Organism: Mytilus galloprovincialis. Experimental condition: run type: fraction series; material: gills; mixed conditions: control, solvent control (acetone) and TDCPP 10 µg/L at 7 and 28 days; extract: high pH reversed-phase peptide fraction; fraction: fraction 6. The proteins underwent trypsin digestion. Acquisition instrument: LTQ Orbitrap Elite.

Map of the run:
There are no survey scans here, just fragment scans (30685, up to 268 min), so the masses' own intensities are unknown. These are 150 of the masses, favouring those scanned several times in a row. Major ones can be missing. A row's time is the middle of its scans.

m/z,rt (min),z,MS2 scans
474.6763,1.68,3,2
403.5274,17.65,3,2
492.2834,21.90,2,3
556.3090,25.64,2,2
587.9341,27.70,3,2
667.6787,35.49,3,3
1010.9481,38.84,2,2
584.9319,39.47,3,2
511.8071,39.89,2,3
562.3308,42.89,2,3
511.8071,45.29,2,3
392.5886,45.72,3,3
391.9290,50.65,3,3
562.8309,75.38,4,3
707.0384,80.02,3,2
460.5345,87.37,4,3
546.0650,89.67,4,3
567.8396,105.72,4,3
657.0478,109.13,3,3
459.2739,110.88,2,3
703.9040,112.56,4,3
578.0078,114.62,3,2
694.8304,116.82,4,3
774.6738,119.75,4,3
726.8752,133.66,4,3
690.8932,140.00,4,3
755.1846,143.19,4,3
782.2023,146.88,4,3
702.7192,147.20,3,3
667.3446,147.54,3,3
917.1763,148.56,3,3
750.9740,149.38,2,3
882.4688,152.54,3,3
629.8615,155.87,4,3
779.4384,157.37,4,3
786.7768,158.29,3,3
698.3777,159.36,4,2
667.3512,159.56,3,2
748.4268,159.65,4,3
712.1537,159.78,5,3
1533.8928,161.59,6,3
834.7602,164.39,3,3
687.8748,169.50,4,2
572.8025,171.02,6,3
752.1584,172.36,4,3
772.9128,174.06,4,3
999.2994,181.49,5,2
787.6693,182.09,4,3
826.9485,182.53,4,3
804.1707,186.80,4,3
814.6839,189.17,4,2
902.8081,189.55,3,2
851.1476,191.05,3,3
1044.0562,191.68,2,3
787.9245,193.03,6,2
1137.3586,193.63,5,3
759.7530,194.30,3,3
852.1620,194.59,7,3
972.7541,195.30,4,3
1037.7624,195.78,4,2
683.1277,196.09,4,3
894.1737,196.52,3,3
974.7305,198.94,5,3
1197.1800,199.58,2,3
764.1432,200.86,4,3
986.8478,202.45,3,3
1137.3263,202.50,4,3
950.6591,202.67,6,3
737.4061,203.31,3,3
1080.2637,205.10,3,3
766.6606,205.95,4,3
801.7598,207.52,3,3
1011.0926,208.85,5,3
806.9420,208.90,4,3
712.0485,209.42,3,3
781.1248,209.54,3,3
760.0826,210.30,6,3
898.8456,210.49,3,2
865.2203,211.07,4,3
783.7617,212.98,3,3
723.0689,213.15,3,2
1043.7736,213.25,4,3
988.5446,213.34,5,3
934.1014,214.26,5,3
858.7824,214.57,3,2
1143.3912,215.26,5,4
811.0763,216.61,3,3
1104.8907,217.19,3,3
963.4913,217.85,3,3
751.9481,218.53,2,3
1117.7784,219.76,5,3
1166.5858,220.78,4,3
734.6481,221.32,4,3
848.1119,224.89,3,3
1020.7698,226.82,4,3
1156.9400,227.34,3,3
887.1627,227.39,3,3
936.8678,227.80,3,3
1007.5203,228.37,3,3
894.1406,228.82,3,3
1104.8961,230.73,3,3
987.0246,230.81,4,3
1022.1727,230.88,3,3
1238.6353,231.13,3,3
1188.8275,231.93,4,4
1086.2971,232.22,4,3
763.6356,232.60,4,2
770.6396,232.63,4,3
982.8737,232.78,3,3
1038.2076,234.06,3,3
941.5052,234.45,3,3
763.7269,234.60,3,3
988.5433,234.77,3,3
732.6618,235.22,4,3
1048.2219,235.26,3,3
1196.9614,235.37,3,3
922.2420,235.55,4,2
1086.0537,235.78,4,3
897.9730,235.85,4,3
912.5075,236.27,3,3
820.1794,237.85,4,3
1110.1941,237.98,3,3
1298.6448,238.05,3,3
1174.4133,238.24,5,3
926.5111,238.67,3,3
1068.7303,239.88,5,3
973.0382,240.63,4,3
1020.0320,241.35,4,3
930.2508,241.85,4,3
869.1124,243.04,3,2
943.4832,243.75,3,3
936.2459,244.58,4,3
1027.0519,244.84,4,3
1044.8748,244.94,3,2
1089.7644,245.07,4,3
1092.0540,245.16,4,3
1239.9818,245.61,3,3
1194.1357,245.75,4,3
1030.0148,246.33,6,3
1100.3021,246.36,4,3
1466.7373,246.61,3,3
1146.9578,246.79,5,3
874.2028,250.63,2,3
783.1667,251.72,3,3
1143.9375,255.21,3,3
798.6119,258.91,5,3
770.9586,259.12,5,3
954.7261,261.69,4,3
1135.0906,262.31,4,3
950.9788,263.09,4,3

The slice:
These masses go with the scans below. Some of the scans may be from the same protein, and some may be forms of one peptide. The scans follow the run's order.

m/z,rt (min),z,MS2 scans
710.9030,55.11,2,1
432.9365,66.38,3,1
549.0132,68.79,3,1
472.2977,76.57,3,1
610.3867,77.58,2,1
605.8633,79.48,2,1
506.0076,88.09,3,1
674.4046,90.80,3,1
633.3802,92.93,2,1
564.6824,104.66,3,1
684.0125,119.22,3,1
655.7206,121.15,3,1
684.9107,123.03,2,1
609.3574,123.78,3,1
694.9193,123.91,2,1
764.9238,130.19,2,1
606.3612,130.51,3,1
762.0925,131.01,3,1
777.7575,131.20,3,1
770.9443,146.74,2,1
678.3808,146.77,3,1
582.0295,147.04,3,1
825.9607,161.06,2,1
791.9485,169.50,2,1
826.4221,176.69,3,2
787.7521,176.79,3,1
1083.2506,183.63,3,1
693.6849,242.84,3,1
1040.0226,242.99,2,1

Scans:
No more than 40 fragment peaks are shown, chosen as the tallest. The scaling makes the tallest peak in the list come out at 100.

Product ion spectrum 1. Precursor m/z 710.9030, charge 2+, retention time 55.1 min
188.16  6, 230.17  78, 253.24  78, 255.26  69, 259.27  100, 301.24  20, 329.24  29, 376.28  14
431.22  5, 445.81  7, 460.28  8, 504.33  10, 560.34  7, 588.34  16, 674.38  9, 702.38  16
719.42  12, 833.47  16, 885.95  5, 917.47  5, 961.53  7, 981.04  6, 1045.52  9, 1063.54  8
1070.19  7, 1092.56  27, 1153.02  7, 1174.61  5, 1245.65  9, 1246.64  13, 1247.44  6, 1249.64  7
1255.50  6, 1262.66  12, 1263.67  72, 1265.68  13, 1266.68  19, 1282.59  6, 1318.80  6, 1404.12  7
Top candidate: (tmt)-VMQNTNQK(tmt) (99%)
Protein: Dynein heavy chain, axonemal (MGAL_10B085544, A0A8B6FT09)
Assigned peaks:
tag ion 230.17
a1 301.24
b1 329.24
y1 376.28
b2 460.28
y2 504.33
a3 560.34
b3 588.34
a4 674.38
b4 702.38
y4 719.42
y5 833.47
b6 917.47
y6 961.53
b7 1045.52
y7 1092.56

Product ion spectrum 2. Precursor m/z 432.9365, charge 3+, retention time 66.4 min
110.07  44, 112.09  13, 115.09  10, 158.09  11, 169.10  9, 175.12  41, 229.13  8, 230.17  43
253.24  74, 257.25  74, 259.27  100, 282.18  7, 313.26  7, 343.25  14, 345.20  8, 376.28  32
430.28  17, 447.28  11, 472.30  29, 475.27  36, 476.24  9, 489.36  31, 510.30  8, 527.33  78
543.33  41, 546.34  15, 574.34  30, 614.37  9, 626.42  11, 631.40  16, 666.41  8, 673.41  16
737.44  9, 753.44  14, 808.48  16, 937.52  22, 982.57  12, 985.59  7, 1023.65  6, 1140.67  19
Top candidate: (tmt)-LEAARPALAR (99%)
Protein: Dynein heavy chain, axonemal (MGAL_10B085544, A0A8B6FT09)
Assigned peaks:
immonium R-NH3 112.09
y1-NH3 158.09
y1 175.12
y2-NH3 229.13
tag ion 230.17
int. PAL 282.18
b1 343.25
y4 430.28
b2 472.30
y5-NH3 510.30
y5 527.33
b3 543.33
b4 614.37
y6-NH3 666.41
y7-NH3 737.44
b5-NH3 753.44
y8-NH3 808.48
y9-NH3 937.52

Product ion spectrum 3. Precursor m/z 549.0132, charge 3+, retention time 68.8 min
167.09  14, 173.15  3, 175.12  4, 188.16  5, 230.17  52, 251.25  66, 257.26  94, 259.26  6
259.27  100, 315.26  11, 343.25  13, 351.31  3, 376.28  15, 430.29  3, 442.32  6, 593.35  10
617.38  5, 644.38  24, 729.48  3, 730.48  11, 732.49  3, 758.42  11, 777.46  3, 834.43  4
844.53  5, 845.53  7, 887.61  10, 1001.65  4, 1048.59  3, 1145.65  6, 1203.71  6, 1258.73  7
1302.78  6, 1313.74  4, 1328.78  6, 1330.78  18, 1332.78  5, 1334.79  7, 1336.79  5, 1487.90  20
Top candidate: (tmt)-IVSDNPGK(tmt)K(tmt) (99%)
Protein: Xanthine dehydrogenase/oxidase (MGAL_10B071806, A0A8B6E8Z4)
Assigned peaks:
tag ion 230.17
a1 315.26
b1 343.25
y1 376.28
b2 442.32
y7-H2O²⁺ 593.35
b4 644.38
b5 758.42
y4 887.61
y5 1001.65
y7 1203.71
y8 1302.78

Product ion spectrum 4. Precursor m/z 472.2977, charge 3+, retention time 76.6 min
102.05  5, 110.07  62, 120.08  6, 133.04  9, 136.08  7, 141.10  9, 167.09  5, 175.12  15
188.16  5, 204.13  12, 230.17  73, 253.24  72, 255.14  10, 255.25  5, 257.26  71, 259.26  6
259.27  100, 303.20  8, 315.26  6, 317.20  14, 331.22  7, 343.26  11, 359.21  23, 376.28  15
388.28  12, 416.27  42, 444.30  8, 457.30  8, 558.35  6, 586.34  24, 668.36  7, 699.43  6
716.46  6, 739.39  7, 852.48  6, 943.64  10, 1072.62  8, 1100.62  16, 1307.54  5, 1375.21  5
Top candidate: (tmt)-INELSK(tmt)PR (90%)
Protein: Testicular haploid expressed gene protein-like (AM593_01461, A0A3L5TT52)
Assigned peaks:
immonium E 102.05
y1 175.12
tag ion 230.17
y2-NH3 255.14
a1 315.26
b1 343.26
b2 457.30
a3 558.35
b3 586.34
b4 699.43
y4 716.46
y7 1072.62

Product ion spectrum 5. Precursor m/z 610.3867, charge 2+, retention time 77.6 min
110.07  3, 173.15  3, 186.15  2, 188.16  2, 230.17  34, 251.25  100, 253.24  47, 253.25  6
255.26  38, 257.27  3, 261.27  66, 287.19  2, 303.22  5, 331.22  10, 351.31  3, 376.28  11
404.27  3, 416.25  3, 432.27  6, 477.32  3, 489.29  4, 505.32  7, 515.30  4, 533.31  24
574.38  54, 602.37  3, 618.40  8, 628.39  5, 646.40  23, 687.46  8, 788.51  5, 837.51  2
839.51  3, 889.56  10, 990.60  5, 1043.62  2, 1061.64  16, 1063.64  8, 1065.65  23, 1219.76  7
Top candidate: (tmt)-TTTLPTK(tmt) (98%)
Protein: EF-hand domain-containing protein (MGAL_10B052765, A0A8B6EQ50)
Assigned peaks:
tag ion 230.17
a1 303.22
b1 331.22
y1 376.28
a2 404.27
b2 432.27
y2 477.32
a3 505.32
b3-H2O 515.30
b3 533.31
y3 574.38
a4 618.40
b4-H2O 628.39
b4 646.40
y4 687.46
y5 788.51
y6 889.56
p 1219.76

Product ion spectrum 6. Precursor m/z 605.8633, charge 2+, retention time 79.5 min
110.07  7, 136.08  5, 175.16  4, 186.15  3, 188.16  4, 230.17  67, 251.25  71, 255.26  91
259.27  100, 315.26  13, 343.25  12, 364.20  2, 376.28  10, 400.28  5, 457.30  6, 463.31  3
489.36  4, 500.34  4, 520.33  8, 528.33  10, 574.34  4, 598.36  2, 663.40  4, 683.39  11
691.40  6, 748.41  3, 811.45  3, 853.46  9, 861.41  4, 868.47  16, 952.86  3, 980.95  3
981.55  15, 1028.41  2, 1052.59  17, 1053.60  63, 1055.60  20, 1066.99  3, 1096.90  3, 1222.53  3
Top candidate: (tmt)-LGGAYGSK(tmt) (65%); or (tmt)-IGGAYGSK(tmt) (35%)
Protein: Xanthine dehydrogenase/oxidase (MGAL_10B071806, A0A8B6E8Z4)
Assigned peaks, taking the likeliest candidate:
immonium Y 136.08
tag ion 230.17
a1 315.26
b1 343.25
y1 376.28
b2 400.28
b3 457.30
y2 463.31
a4 500.34
y3 520.33
b4 528.33
a5 663.40
y4 683.39
b5 691.40
b6 748.41
y6 811.45
y7 868.47

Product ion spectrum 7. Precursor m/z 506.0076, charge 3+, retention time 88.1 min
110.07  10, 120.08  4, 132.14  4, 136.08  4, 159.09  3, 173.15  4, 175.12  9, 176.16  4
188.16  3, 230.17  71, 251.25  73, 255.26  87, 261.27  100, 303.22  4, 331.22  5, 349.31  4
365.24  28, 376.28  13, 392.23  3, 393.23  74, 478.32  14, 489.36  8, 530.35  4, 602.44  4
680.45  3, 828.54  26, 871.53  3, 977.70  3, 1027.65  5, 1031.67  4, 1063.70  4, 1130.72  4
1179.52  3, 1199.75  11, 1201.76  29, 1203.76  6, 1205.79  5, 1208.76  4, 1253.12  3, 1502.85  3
Top candidate: (tmt)-TK(tmt)PELLK(tmt) (90%)
Protein: Dynein heavy chain, axonemal (MGAL_10B085544, A0A8B6FT09)
Assigned peaks:
tag ion 230.17
a1 303.22
b1 331.22
y1 376.28
y2 489.36
y3 602.44
y5 828.54
b5 1027.65

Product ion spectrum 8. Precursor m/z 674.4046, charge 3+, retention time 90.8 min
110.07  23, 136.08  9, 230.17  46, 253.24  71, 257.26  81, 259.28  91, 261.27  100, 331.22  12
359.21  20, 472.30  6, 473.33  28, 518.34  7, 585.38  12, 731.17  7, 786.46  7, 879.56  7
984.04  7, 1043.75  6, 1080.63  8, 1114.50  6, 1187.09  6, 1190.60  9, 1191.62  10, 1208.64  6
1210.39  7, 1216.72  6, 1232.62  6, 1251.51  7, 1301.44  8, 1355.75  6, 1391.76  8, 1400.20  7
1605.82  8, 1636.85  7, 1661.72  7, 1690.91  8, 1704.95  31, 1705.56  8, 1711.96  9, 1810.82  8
Top candidate: (tmt)-ELINSYNQK(tmt)PK(tmt) (90%)
Protein: Enoyl-[acyl-carrier-protein] reductase, mitochondrial (MGAL_10B024490, A0A8B6ETE7)
Assigned peaks:
immonium Y 136.08
tag ion 230.17
a1 331.22
b1 359.21
b2 472.30
y2 473.33
b3 585.38
b5 786.46
b8 1191.62

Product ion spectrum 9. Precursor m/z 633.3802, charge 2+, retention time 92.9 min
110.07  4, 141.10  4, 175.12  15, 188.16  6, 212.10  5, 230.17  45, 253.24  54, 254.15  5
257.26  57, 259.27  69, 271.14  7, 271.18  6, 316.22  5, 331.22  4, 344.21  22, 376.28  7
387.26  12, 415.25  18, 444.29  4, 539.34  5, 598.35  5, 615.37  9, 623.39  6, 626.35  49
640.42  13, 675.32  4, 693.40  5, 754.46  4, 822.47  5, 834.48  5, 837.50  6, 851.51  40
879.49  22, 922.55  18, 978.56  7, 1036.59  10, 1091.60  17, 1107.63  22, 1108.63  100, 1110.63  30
Top candidate: (tmt)-NAPNPVGVLR (99%)
Protein: Xanthine dehydrogenase/oxidase (MGAL_10B071806, A0A8B6E8Z4)
Assigned peaks:
y1 175.12
tag ion 230.17
int. PVG 254.15
y2-NH3 271.18
a1 316.22
b1 344.21
a2 387.26
b2 415.25
y4 444.29
a4 598.35
y6-NH3 623.39
b4 626.35
y6 640.42
y7 754.46
b6 822.47
y8-NH3 834.48
y8 851.51
b7 879.49
y9 922.55
b8 978.56

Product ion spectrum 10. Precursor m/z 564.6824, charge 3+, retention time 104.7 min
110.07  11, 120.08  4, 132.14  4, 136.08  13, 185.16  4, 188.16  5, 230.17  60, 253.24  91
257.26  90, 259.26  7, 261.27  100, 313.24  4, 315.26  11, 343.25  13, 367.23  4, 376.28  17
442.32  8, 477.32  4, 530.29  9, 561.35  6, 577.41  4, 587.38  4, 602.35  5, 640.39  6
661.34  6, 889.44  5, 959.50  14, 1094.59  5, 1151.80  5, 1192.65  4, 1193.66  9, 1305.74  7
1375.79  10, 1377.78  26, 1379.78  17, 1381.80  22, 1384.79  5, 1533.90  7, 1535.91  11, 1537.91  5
Top candidate: (tmt)-LVC(cam)LEDK(tmt)K(tmt) (90%)
Protein: Uncharacterized protein (MGAL_10B054315, A0A8B6H5A1)
Assigned peaks:
tag ion 230.17
a1 315.26
b1 343.25
y1 376.28
b2 442.32
b3 602.35
b6 959.50

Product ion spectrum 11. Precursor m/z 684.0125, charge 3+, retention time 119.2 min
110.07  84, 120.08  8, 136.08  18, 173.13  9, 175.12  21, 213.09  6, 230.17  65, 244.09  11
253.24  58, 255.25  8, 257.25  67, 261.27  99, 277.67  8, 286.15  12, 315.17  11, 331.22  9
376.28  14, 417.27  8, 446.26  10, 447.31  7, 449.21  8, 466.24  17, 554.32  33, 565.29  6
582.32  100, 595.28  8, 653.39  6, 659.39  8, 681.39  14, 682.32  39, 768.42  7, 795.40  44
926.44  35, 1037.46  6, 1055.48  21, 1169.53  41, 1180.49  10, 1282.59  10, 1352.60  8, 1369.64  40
Top candidate: (tmt)-TNHVSLNEMLSEYQR (99%)
Protein: Dynein heavy chain, axonemal (MGAL_10B085544, A0A8B6FT09)
Assigned peaks:
immonium H 110.07
immonium Y 136.08
y1 175.12
tag ion 230.17
int. NE 244.09
y2-NH3 286.15
int. SLN 315.17
b1 331.22
a2 417.27
y3-NH3 449.21
y3 466.24
a3 554.32
b3-NH3 565.29
b3 582.32
y4 595.28
a4 653.39
b4 681.39
y5 682.32
b5 768.42
y6 795.40
y7 926.44
y8-H2O 1037.46
y8 1055.48
y9 1169.53
y11-NH3 1352.60
y11 1369.64

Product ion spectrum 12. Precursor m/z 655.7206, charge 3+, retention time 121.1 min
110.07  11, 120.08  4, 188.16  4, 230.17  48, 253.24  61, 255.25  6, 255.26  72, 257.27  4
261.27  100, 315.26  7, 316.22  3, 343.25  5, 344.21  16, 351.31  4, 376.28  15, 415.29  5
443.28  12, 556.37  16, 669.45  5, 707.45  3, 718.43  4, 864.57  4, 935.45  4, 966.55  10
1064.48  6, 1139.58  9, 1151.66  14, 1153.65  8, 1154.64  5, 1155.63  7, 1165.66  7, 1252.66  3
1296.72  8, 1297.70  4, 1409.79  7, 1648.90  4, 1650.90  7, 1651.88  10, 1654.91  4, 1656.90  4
Top candidate: (tmt)-NVIIMGEDMK(tmt)K(tmt) (99%)
Protein: Dynein heavy chain, axonemal (MGAL_10B085544, A0A8B6FT09)
Assigned peaks:
tag ion 230.17
a1 316.22
b1 344.21
y1 376.28
a2 415.29
b2 443.28
b3 556.37
b4 669.45
y3 864.57
y6 1165.66
y8 1409.79

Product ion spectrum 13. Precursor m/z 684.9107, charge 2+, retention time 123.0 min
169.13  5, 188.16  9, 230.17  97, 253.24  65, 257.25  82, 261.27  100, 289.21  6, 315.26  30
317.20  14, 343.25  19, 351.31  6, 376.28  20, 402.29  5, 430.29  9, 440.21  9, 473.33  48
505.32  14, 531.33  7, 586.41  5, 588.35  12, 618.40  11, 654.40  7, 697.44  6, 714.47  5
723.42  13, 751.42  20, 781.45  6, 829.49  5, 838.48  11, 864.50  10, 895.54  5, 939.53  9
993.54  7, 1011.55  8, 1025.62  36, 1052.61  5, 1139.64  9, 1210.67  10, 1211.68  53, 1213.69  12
Top candidate: (tmt)-SLTGYLEK(tmt) (99%)
Protein: Dynein heavy chain, axonemal (MGAL_10B085544, A0A8B6FT09)
Assigned peaks:
tag ion 230.17
a1 289.21
b1 317.20
y1 376.28
a2 402.29
b2 430.29
y2 505.32
b3 531.33
b4 588.35
y3 618.40
a5 723.42
b5 751.42
y4 781.45
y5 838.48
b6 864.50
y6 939.53
b7 993.54
y7 1052.61

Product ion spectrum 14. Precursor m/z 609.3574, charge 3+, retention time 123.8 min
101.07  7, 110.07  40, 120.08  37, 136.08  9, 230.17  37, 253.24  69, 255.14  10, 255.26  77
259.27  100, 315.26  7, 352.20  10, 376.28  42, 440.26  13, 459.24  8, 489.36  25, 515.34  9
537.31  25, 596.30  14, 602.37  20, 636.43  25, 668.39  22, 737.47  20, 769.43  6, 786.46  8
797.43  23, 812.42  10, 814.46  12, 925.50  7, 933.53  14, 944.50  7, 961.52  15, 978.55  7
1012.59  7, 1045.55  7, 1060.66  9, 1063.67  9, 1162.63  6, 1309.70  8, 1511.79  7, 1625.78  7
Top candidate: (tmt)-IRGEEFQTFIK(tmt) (99%)
Protein: Dynein heavy chain, axonemal (MGAL_10B085544, A0A8B6FT09)
Assigned peaks:
immonium Q 101.07
immonium F 120.08
tag ion 230.17
a1 315.26
y1 376.28
y2 489.36
y3 636.43
b4-NH3 668.39
y4 737.47
a5 786.46
b5-NH3 797.43
b5 814.46
b6-NH3 944.50
b6 961.52
y9-H2O 1309.70

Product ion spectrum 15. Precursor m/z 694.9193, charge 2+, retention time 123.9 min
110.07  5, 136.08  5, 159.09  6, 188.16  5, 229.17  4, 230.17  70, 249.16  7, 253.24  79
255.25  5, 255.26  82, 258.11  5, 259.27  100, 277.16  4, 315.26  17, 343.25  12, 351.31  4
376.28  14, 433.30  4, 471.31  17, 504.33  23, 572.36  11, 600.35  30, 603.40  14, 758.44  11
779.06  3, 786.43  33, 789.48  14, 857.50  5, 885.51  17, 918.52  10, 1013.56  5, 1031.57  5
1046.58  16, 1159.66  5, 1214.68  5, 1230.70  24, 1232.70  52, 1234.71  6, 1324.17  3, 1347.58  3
Top candidate: (tmt)-IQEWVQK(tmt) (99%)
Protein: Dynein heavy chain, axonemal (MGAL_10B085544, A0A8B6FT09)
Assigned peaks:
immonium W 159.09
tag ion 230.17
a1 315.26
b1 343.25
y1 376.28
b2 471.31
y2 504.33
a3 572.36
b3 600.35
y3 603.40
a4 758.44
b4 786.43
y4 789.48
a5 857.50
b5 885.51
y5 918.52
b6 1013.56
y6 1046.58

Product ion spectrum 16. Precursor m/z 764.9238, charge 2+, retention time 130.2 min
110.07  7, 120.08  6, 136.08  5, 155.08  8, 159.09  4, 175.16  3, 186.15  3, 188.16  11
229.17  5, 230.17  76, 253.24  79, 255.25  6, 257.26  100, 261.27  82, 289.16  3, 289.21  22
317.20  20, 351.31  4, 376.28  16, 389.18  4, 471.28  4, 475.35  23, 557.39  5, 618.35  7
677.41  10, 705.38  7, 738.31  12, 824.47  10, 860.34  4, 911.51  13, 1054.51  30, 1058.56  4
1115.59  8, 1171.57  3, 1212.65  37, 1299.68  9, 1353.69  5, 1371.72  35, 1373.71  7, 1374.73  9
Top candidate: (tmt)-SPGFSFSDVK(tmt) (99%)
Protein: Metalloendopeptidase (MGAL_10B004152, A0A8B6E575)
Assigned peaks:
immonium F 120.08
tag ion 230.17
a1 289.21
b1 317.20
y1 376.28
int. PGFS 389.18
b3 471.28
y2 475.35
b4 618.35
y4 677.41
b5 705.38
y5 824.47
y6 911.51
b8 1054.51
y8 1115.59
y9 1212.65

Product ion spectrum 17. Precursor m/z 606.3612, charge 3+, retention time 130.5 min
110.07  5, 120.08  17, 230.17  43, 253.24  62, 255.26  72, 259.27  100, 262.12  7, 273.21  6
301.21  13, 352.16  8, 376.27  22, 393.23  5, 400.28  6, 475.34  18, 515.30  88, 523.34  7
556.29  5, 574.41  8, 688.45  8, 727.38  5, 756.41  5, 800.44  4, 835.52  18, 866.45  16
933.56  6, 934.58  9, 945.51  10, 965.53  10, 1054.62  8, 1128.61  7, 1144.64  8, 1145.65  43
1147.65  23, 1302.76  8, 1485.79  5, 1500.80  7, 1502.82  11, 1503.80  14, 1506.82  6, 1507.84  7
Top candidate: (tmt)-AVDPDRVFNVVK(tmt) (99%)
Protein: Protocadherin Fat 4 (MGAL_10B068602, A0A8B6FW24)
Assigned peaks:
immonium F 120.08
tag ion 230.17
a1 273.21
b1 301.21
y1 376.27
b2 400.28
y2 475.34
b3 515.30
y3 574.41
y4 688.45
b5 727.38
y5 835.52
b6-NH3 866.45
y6 934.58
b7-NH3 965.53
y9 1302.76

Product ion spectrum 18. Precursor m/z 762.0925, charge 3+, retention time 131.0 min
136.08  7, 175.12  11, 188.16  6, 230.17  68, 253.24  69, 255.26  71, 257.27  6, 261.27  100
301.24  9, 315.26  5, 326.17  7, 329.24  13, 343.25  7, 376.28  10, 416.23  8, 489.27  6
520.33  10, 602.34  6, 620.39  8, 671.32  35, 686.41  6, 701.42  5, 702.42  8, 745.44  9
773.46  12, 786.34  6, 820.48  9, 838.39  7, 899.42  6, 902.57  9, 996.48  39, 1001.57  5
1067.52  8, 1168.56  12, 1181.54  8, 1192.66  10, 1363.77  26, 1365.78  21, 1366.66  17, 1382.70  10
Top candidate: (tmt)-VK(tmt)TDLTTAPLDTYTMR (99%)
Protein: Protocadherin Fat 4 (MGAL_10B068602, A0A8B6FW24)
Assigned peaks:
immonium Y 136.08
y1 175.12
tag ion 230.17
a1 301.24
int. PLD 326.17
b1 329.24
y5 671.32
y6 786.34
y7 899.42
b4 902.57
y8 996.48
y9 1067.52
y10 1168.56
y12 1382.70

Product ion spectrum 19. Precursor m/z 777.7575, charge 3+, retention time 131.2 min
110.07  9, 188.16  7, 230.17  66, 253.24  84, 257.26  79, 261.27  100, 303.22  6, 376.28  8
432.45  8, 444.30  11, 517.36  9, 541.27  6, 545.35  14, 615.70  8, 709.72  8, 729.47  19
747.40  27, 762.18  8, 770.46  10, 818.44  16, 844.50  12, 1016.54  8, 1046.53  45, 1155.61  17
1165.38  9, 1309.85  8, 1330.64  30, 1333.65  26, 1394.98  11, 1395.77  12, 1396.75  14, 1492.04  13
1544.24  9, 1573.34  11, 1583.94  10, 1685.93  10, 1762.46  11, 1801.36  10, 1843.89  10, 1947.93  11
Top candidate: (tmt)-TLTLAN(deam)GDRIPMAPNC(cam)K(tmt) (80%); or other (20%)
Protein: Dynein heavy chain, axonemal (MGAL_10B085544, A0A8B6FT09), if the peptide is right
Assigned peaks:
tag ion 230.17
a1 303.22
y1 376.28
b2 444.30
a3 517.36
b3 545.35
b5 729.47
y4 747.40
y5 818.44
b6 844.50
b8 1016.54
y7 1046.53
b9-NH3 1155.61

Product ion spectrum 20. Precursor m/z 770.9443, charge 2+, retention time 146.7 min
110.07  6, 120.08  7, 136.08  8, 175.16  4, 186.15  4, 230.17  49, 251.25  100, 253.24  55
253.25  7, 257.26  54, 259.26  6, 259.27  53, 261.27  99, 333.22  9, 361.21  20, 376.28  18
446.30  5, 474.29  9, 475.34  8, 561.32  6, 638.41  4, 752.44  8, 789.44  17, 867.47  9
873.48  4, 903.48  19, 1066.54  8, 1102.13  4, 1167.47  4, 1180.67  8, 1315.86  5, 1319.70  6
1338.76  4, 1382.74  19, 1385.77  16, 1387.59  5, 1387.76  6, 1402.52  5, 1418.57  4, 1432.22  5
Top candidate: (tmt)-MISLDNYVK(tmt) (99%)
Protein: EF-hand domain-containing protein (MGAL_10B052765, A0A8B6EQ50)
Assigned peaks:
immonium Y 136.08
tag ion 230.17
a1 333.22
b1 361.21
y1 376.28
a2 446.30
b2 474.29
y2 475.34
b3 561.32
y3 638.41
y4 752.44
b5 789.44
y5 867.47
b6 903.48
b7 1066.54
y8 1180.67

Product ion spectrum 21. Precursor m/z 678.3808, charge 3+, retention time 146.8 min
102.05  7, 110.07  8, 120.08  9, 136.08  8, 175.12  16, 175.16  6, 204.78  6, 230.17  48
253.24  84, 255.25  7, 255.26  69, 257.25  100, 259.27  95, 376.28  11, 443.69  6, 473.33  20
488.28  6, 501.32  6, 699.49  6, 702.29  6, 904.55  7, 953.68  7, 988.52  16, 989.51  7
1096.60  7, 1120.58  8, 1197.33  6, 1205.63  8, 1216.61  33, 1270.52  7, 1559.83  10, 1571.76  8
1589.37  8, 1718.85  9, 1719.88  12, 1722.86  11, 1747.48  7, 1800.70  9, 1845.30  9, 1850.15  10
Top candidate: (tmt)-EK(tmt)TPMC(cam)LINELAR (80%); or other (20%)
Protein: Double-stranded RNA-binding protein Staufen (MGAL_10B023572, A0A8B6F9X6), if the peptide is right
Assigned peaks:
immonium E 102.05
y1 175.12
tag ion 230.17
y4 488.28
y8 988.52
b6 1205.63
y10 1216.61

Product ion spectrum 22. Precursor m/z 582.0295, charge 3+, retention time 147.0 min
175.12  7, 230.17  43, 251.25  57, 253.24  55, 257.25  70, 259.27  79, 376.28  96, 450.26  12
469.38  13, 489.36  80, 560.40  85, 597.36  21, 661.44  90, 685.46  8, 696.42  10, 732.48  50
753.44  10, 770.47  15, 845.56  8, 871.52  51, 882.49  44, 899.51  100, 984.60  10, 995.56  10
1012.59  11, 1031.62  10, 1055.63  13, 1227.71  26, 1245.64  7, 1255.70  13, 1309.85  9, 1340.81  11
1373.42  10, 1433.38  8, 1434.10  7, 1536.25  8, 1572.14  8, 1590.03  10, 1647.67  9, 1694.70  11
Top candidate: (tmt)-RDLVGELATAIK(tmt) (99%)
Protein: alpha-L-fucosidase (MGAL_10B013050, A0A8B6C168)
Assigned peaks:
tag ion 230.17
y1 376.28
b6²⁺ 450.26
y2 489.36
y3 560.40
b3-NH3 597.36
y4 661.44
b4-NH3 696.42
y5 732.48
b5-NH3 753.44
b5 770.47
y6 845.56
a6 871.52
b6-NH3 882.49
b6 899.51
a7 984.60
b7-NH3 995.56
b7 1012.59
y8 1031.62

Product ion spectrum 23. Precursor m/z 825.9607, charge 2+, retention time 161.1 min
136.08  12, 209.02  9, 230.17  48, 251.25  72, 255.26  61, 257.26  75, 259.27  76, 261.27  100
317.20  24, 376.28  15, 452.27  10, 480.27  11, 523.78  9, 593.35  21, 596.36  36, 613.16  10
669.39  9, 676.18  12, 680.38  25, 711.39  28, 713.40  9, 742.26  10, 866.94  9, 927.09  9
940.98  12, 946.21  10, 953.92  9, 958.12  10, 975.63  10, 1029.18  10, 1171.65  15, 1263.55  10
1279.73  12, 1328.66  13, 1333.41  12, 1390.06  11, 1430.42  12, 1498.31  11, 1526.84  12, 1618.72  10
Top candidate: (tmt)-SYLSFLDGYK(tmt) (99%)
Protein: a variant or close relative of Dynein heavy chain, axonemal (MGAL_10B085544, A0A8B6FT09)
Assigned peaks:
immonium Y 136.08
tag ion 230.17
b1 317.20
y1 376.28
a2 452.27
b2 480.27
b3 593.35
y3 596.36
b4 680.38
y4 711.39
y8 1171.65

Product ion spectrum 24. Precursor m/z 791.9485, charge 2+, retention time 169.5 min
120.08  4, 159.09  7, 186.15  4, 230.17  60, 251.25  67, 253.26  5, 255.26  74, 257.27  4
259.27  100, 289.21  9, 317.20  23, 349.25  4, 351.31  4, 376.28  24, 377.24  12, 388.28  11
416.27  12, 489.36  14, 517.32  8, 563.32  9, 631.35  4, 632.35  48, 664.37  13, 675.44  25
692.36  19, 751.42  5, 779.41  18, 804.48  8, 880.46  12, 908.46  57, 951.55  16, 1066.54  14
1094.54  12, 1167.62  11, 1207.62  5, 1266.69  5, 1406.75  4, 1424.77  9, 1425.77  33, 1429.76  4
Top candidate: (tmt)-SVTDFEWLK(tmt) (99%)
Protein: Dynein heavy chain, axonemal (MGAL_10B085544, A0A8B6FT09)
Assigned peaks:
immonium F 120.08
immonium W 159.09
tag ion 230.17
a1 289.21
b1 317.20
y1 376.28
a2 388.28
b2 416.27
y2 489.36
b3 517.32
b4 632.35
y3 675.44
a5 751.42
b5 779.41
y4 804.48
a6 880.46
b6 908.46
y5 951.55
a7 1066.54
b7 1094.54
y7 1167.62
b8 1207.62
y8 1266.69

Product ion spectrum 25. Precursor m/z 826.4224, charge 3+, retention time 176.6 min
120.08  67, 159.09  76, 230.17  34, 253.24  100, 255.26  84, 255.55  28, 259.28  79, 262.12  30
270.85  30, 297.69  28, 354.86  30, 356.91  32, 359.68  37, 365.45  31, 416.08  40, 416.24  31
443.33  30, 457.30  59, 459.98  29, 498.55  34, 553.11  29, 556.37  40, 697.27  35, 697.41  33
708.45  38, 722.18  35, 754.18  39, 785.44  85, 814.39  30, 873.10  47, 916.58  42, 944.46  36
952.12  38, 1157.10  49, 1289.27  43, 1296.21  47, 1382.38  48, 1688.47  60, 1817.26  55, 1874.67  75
Top candidate: (tmt)-QVVNDWSGQDFQFSSFK(tmt) (90%)
Protein: Dynein heavy chain, axonemal (MGAL_10B085544, A0A8B6FT09)
Assigned peaks:
immonium F 120.08
immonium W 159.09
tag ion 230.17
b2 457.30
b3 556.37
y4 697.41
b5 785.44

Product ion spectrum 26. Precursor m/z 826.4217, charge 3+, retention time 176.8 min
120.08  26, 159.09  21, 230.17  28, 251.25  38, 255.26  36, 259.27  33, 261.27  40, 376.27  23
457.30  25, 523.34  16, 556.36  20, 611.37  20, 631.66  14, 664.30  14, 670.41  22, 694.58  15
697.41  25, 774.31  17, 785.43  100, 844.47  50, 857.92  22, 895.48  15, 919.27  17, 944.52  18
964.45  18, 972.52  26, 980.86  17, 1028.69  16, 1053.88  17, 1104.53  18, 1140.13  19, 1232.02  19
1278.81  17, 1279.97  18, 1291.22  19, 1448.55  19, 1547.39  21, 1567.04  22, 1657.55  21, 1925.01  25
Same precursor as scan 25 and at about the same time. The peaks in common include that scan's b2, b3, b5 and y4.
Top candidate: (tmt)-QVVNDWSGQDFQFSSFK(tmt) (99%)
Protein: Dynein heavy chain, axonemal (MGAL_10B085544, A0A8B6FT09)
Assigned peaks:
immonium F 120.08
immonium W 159.09
tag ion 230.17
y1 376.27
b2 457.30
y2 523.34
b3 556.36
b4 670.41
y4 697.41
b5 785.43
y5 844.47
y6 972.52

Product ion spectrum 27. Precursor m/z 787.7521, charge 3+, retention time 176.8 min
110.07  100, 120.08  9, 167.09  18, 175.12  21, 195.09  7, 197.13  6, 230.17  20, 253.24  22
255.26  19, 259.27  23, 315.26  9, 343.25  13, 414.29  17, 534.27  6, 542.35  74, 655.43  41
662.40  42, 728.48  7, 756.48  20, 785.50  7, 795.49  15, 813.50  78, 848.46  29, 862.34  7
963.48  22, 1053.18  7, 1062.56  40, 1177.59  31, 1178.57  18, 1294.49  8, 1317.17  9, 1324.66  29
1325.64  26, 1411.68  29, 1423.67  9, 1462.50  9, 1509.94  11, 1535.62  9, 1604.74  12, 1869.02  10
Top candidate: (tmt)-IAQITGHSFDVDADNFLLR (99%)
Protein: Dynein heavy chain, axonemal (MGAL_10B085544, A0A8B6FT09)
Assigned peaks:
immonium H 110.07
immonium F 120.08
int. GH-CO 167.09
y1 175.12
int. GH 195.09
tag ion 230.17
a1 315.26
b1 343.25
b2 414.29
b3 542.35
b4 655.43
y5 662.40
a5 728.48
b5 756.48
a6 785.50
b6-H2O 795.49
b6 813.50
y7 848.46
y8 963.48
y9 1062.56
y10 1177.59
y11 1324.66
y12 1411.68

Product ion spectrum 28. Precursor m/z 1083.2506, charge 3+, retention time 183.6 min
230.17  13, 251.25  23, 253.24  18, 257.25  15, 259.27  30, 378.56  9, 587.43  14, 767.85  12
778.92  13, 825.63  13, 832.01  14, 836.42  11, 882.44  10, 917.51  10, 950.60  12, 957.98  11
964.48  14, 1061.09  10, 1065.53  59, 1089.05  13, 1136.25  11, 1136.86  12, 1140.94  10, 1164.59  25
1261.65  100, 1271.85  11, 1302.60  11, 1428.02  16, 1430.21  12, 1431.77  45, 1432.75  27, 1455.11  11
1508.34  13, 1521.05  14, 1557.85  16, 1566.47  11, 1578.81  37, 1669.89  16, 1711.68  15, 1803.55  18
Top candidate: (tmt)-K(tmt)YVTFSGGEELFGLPVTQYQELQR (90%)
Protein: Dynein heavy chain, axonemal (MGAL_10B085544, A0A8B6FT09)
Assigned peaks:
tag ion 230.17
b1 587.43
b10²⁺ 778.92
y6 836.42
b4 950.60
y7 964.48
y8 1065.53
y9 1164.59
y10 1261.65
y12 1431.77
y13 1578.81
b11 1669.89

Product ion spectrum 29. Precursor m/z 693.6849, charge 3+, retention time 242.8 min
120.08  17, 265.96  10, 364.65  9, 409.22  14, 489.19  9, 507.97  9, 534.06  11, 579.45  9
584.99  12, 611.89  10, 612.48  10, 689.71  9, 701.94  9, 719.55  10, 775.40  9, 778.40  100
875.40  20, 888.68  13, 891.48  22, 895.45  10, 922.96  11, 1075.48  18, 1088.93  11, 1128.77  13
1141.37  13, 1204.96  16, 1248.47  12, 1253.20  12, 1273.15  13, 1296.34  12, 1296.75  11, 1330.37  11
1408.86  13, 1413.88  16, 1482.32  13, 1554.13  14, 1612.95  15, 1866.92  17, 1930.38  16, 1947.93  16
Top candidate: (tmt)-QGFTDLLAEGFFDSFR (90%)
Protein: DNA-(apurinic or apyrimidinic site) endonuclease (MGAL_10B004825, A0A8B6E5F8)
Assigned peaks:
immonium F 120.08
y3 409.22
b5 778.40
y7 875.40
b6 891.48
y9 1075.48

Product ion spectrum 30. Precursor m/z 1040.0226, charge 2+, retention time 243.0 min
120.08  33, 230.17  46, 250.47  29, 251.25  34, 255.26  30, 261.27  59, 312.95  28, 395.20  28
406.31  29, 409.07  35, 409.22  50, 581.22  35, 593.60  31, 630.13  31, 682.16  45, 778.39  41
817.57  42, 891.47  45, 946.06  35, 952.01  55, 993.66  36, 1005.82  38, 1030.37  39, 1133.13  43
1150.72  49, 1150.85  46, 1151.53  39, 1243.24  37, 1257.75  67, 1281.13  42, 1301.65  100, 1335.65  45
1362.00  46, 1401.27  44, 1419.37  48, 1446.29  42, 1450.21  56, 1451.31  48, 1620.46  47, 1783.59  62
Same neutral mass as scan 29, at another charge and at about the same time. The peaks in common include that scan's b5, b6 and y3.
Top candidate: (tmt)-QGFTDLLAEGFFDSFR (60%); or other (40%)
Protein: DNA-(apurinic or apyrimidinic site) endonuclease (MGAL_10B004825, A0A8B6E5F8), if the peptide is right
Assigned peaks:
immonium F 120.08
tag ion 230.17
y3 409.22
b5 778.39
b6 891.47
y11 1301.65

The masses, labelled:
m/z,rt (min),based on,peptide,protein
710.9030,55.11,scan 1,(tmt)-VMQNTNQK(tmt),"Dynein heavy chain, axonemal (A0A8B6FT09)"
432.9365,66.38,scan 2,(tmt)-LEAARPALAR,"Dynein heavy chain, axonemal (A0A8B6FT09)"
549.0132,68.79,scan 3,(tmt)-IVSDNPGK(tmt)K(tmt),Xanthine dehydrogenase/oxidase (A0A8B6E8Z4)
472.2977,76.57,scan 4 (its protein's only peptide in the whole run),(tmt)-INELSK(tmt)PR,Testicular haploid expressed gene protein-like (A0A3L5TT52) (rests on one peptide)
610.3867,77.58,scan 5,(tmt)-TTTLPTK(tmt),EF-hand domain-containing protein (A0A8B6EQ50)
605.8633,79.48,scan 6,(tmt)-LGGAYGSK(tmt) (I or L uncertain),Xanthine dehydrogenase/oxidase (A0A8B6E8Z4)
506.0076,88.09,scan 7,(tmt)-TK(tmt)PELLK(tmt),"Dynein heavy chain, axonemal (A0A8B6FT09)"
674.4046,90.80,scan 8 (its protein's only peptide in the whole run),(tmt)-ELINSYNQK(tmt)PK(tmt),"Enoyl-[acyl-carrier-protein] reductase, mitochondrial (A0A8B6ETE7) (rests on one peptide)"
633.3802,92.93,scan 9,(tmt)-NAPNPVGVLR,Xanthine dehydrogenase/oxidase (A0A8B6E8Z4)
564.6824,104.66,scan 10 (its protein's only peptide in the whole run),(tmt)-LVC(cam)LEDK(tmt)K(tmt),Uncharacterized protein (A0A8B6H5A1) (rests on one peptide)
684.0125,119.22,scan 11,(tmt)-TNHVSLNEMLSEYQR,"Dynein heavy chain, axonemal (A0A8B6FT09)"
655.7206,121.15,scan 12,(tmt)-NVIIMGEDMK(tmt)K(tmt),"Dynein heavy chain, axonemal (A0A8B6FT09)"
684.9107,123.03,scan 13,(tmt)-SLTGYLEK(tmt),"Dynein heavy chain, axonemal (A0A8B6FT09)"
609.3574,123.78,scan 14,(tmt)-IRGEEFQTFIK(tmt),"Dynein heavy chain, axonemal (A0A8B6FT09)"
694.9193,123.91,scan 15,(tmt)-IQEWVQK(tmt),"Dynein heavy chain, axonemal (A0A8B6FT09)"
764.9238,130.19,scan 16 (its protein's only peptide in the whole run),(tmt)-SPGFSFSDVK(tmt),Metalloendopeptidase (A0A8B6E575) (rests on one peptide)
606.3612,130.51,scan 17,(tmt)-AVDPDRVFNVVK(tmt),Protocadherin Fat 4 (A0A8B6FW24)
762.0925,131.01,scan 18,(tmt)-VK(tmt)TDLTTAPLDTYTMR,Protocadherin Fat 4 (A0A8B6FW24)
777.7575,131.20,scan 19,(tmt)-TLTLAN(deam)GDRIPMAPNC(cam)K(tmt) (uncertain),"Dynein heavy chain, axonemal (A0A8B6FT09), if the peptide is right"
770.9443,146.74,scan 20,(tmt)-MISLDNYVK(tmt),EF-hand domain-containing protein (A0A8B6EQ50)
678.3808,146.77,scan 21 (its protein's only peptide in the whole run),(tmt)-EK(tmt)TPMC(cam)LINELAR (uncertain),"Double-stranded RNA-binding protein Staufen (A0A8B6F9X6), if the peptide is right (rests on one peptide)"
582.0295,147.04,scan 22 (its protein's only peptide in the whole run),(tmt)-RDLVGELATAIK(tmt),alpha-L-fucosidase (A0A8B6C168) (rests on one peptide)
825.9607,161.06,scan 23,(tmt)-SYLSFLDGYK(tmt),"a variant or close relative of Dynein heavy chain, axonemal (A0A8B6FT09)"
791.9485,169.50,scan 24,(tmt)-SVTDFEWLK(tmt),"Dynein heavy chain, axonemal (A0A8B6FT09)"
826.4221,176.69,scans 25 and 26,(tmt)-QVVNDWSGQDFQFSSFK(tmt),"Dynein heavy chain, axonemal (A0A8B6FT09)"
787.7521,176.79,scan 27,(tmt)-IAQITGHSFDVDADNFLLR,"Dynein heavy chain, axonemal (A0A8B6FT09)"
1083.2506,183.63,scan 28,(tmt)-K(tmt)YVTFSGGEELFGLPVTQYQELQR,"Dynein heavy chain, axonemal (A0A8B6FT09)"
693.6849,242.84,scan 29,(tmt)-QGFTDLLAEGFFDSFR,DNA-(apurinic or apyrimidinic site) endonuclease (A0A8B6E5F8)
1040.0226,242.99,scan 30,(tmt)-QGFTDLLAEGFFDSFR (uncertain),"DNA-(apurinic or apyrimidinic site) endonuclease (A0A8B6E5F8), if the peptide is right"

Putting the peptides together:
- Scans 1, 2, 7, 11, 12, 13, 14, 15, 23, 24, 25, 26, 27 and 28: 13 peptides of Dynein heavy chain, axonemal (MGAL_10B085544, A0A8B6FT09) or of its close relatives. Scan 19 may belong here too.
- Scans 3, 6 and 9: 3 peptides of Xanthine dehydrogenase/oxidase (MGAL_10B071806, A0A8B6E8Z4). These scans cover residues 278-286, 812-819 and 1252-1261 of its 1321 residues.
- Scans 5 and 20: 2 peptides of EF-hand domain-containing protein (MGAL_10B052765, A0A8B6EQ50). These scans cover residues 122-128 and 291-299 of its 359 residues.
- Scans 17 and 18: 2 peptides of Protocadherin Fat 4 (MGAL_10B068602, A0A8B6FW24). These scans cover residues 171-182 and 428-443 of its 866 residues.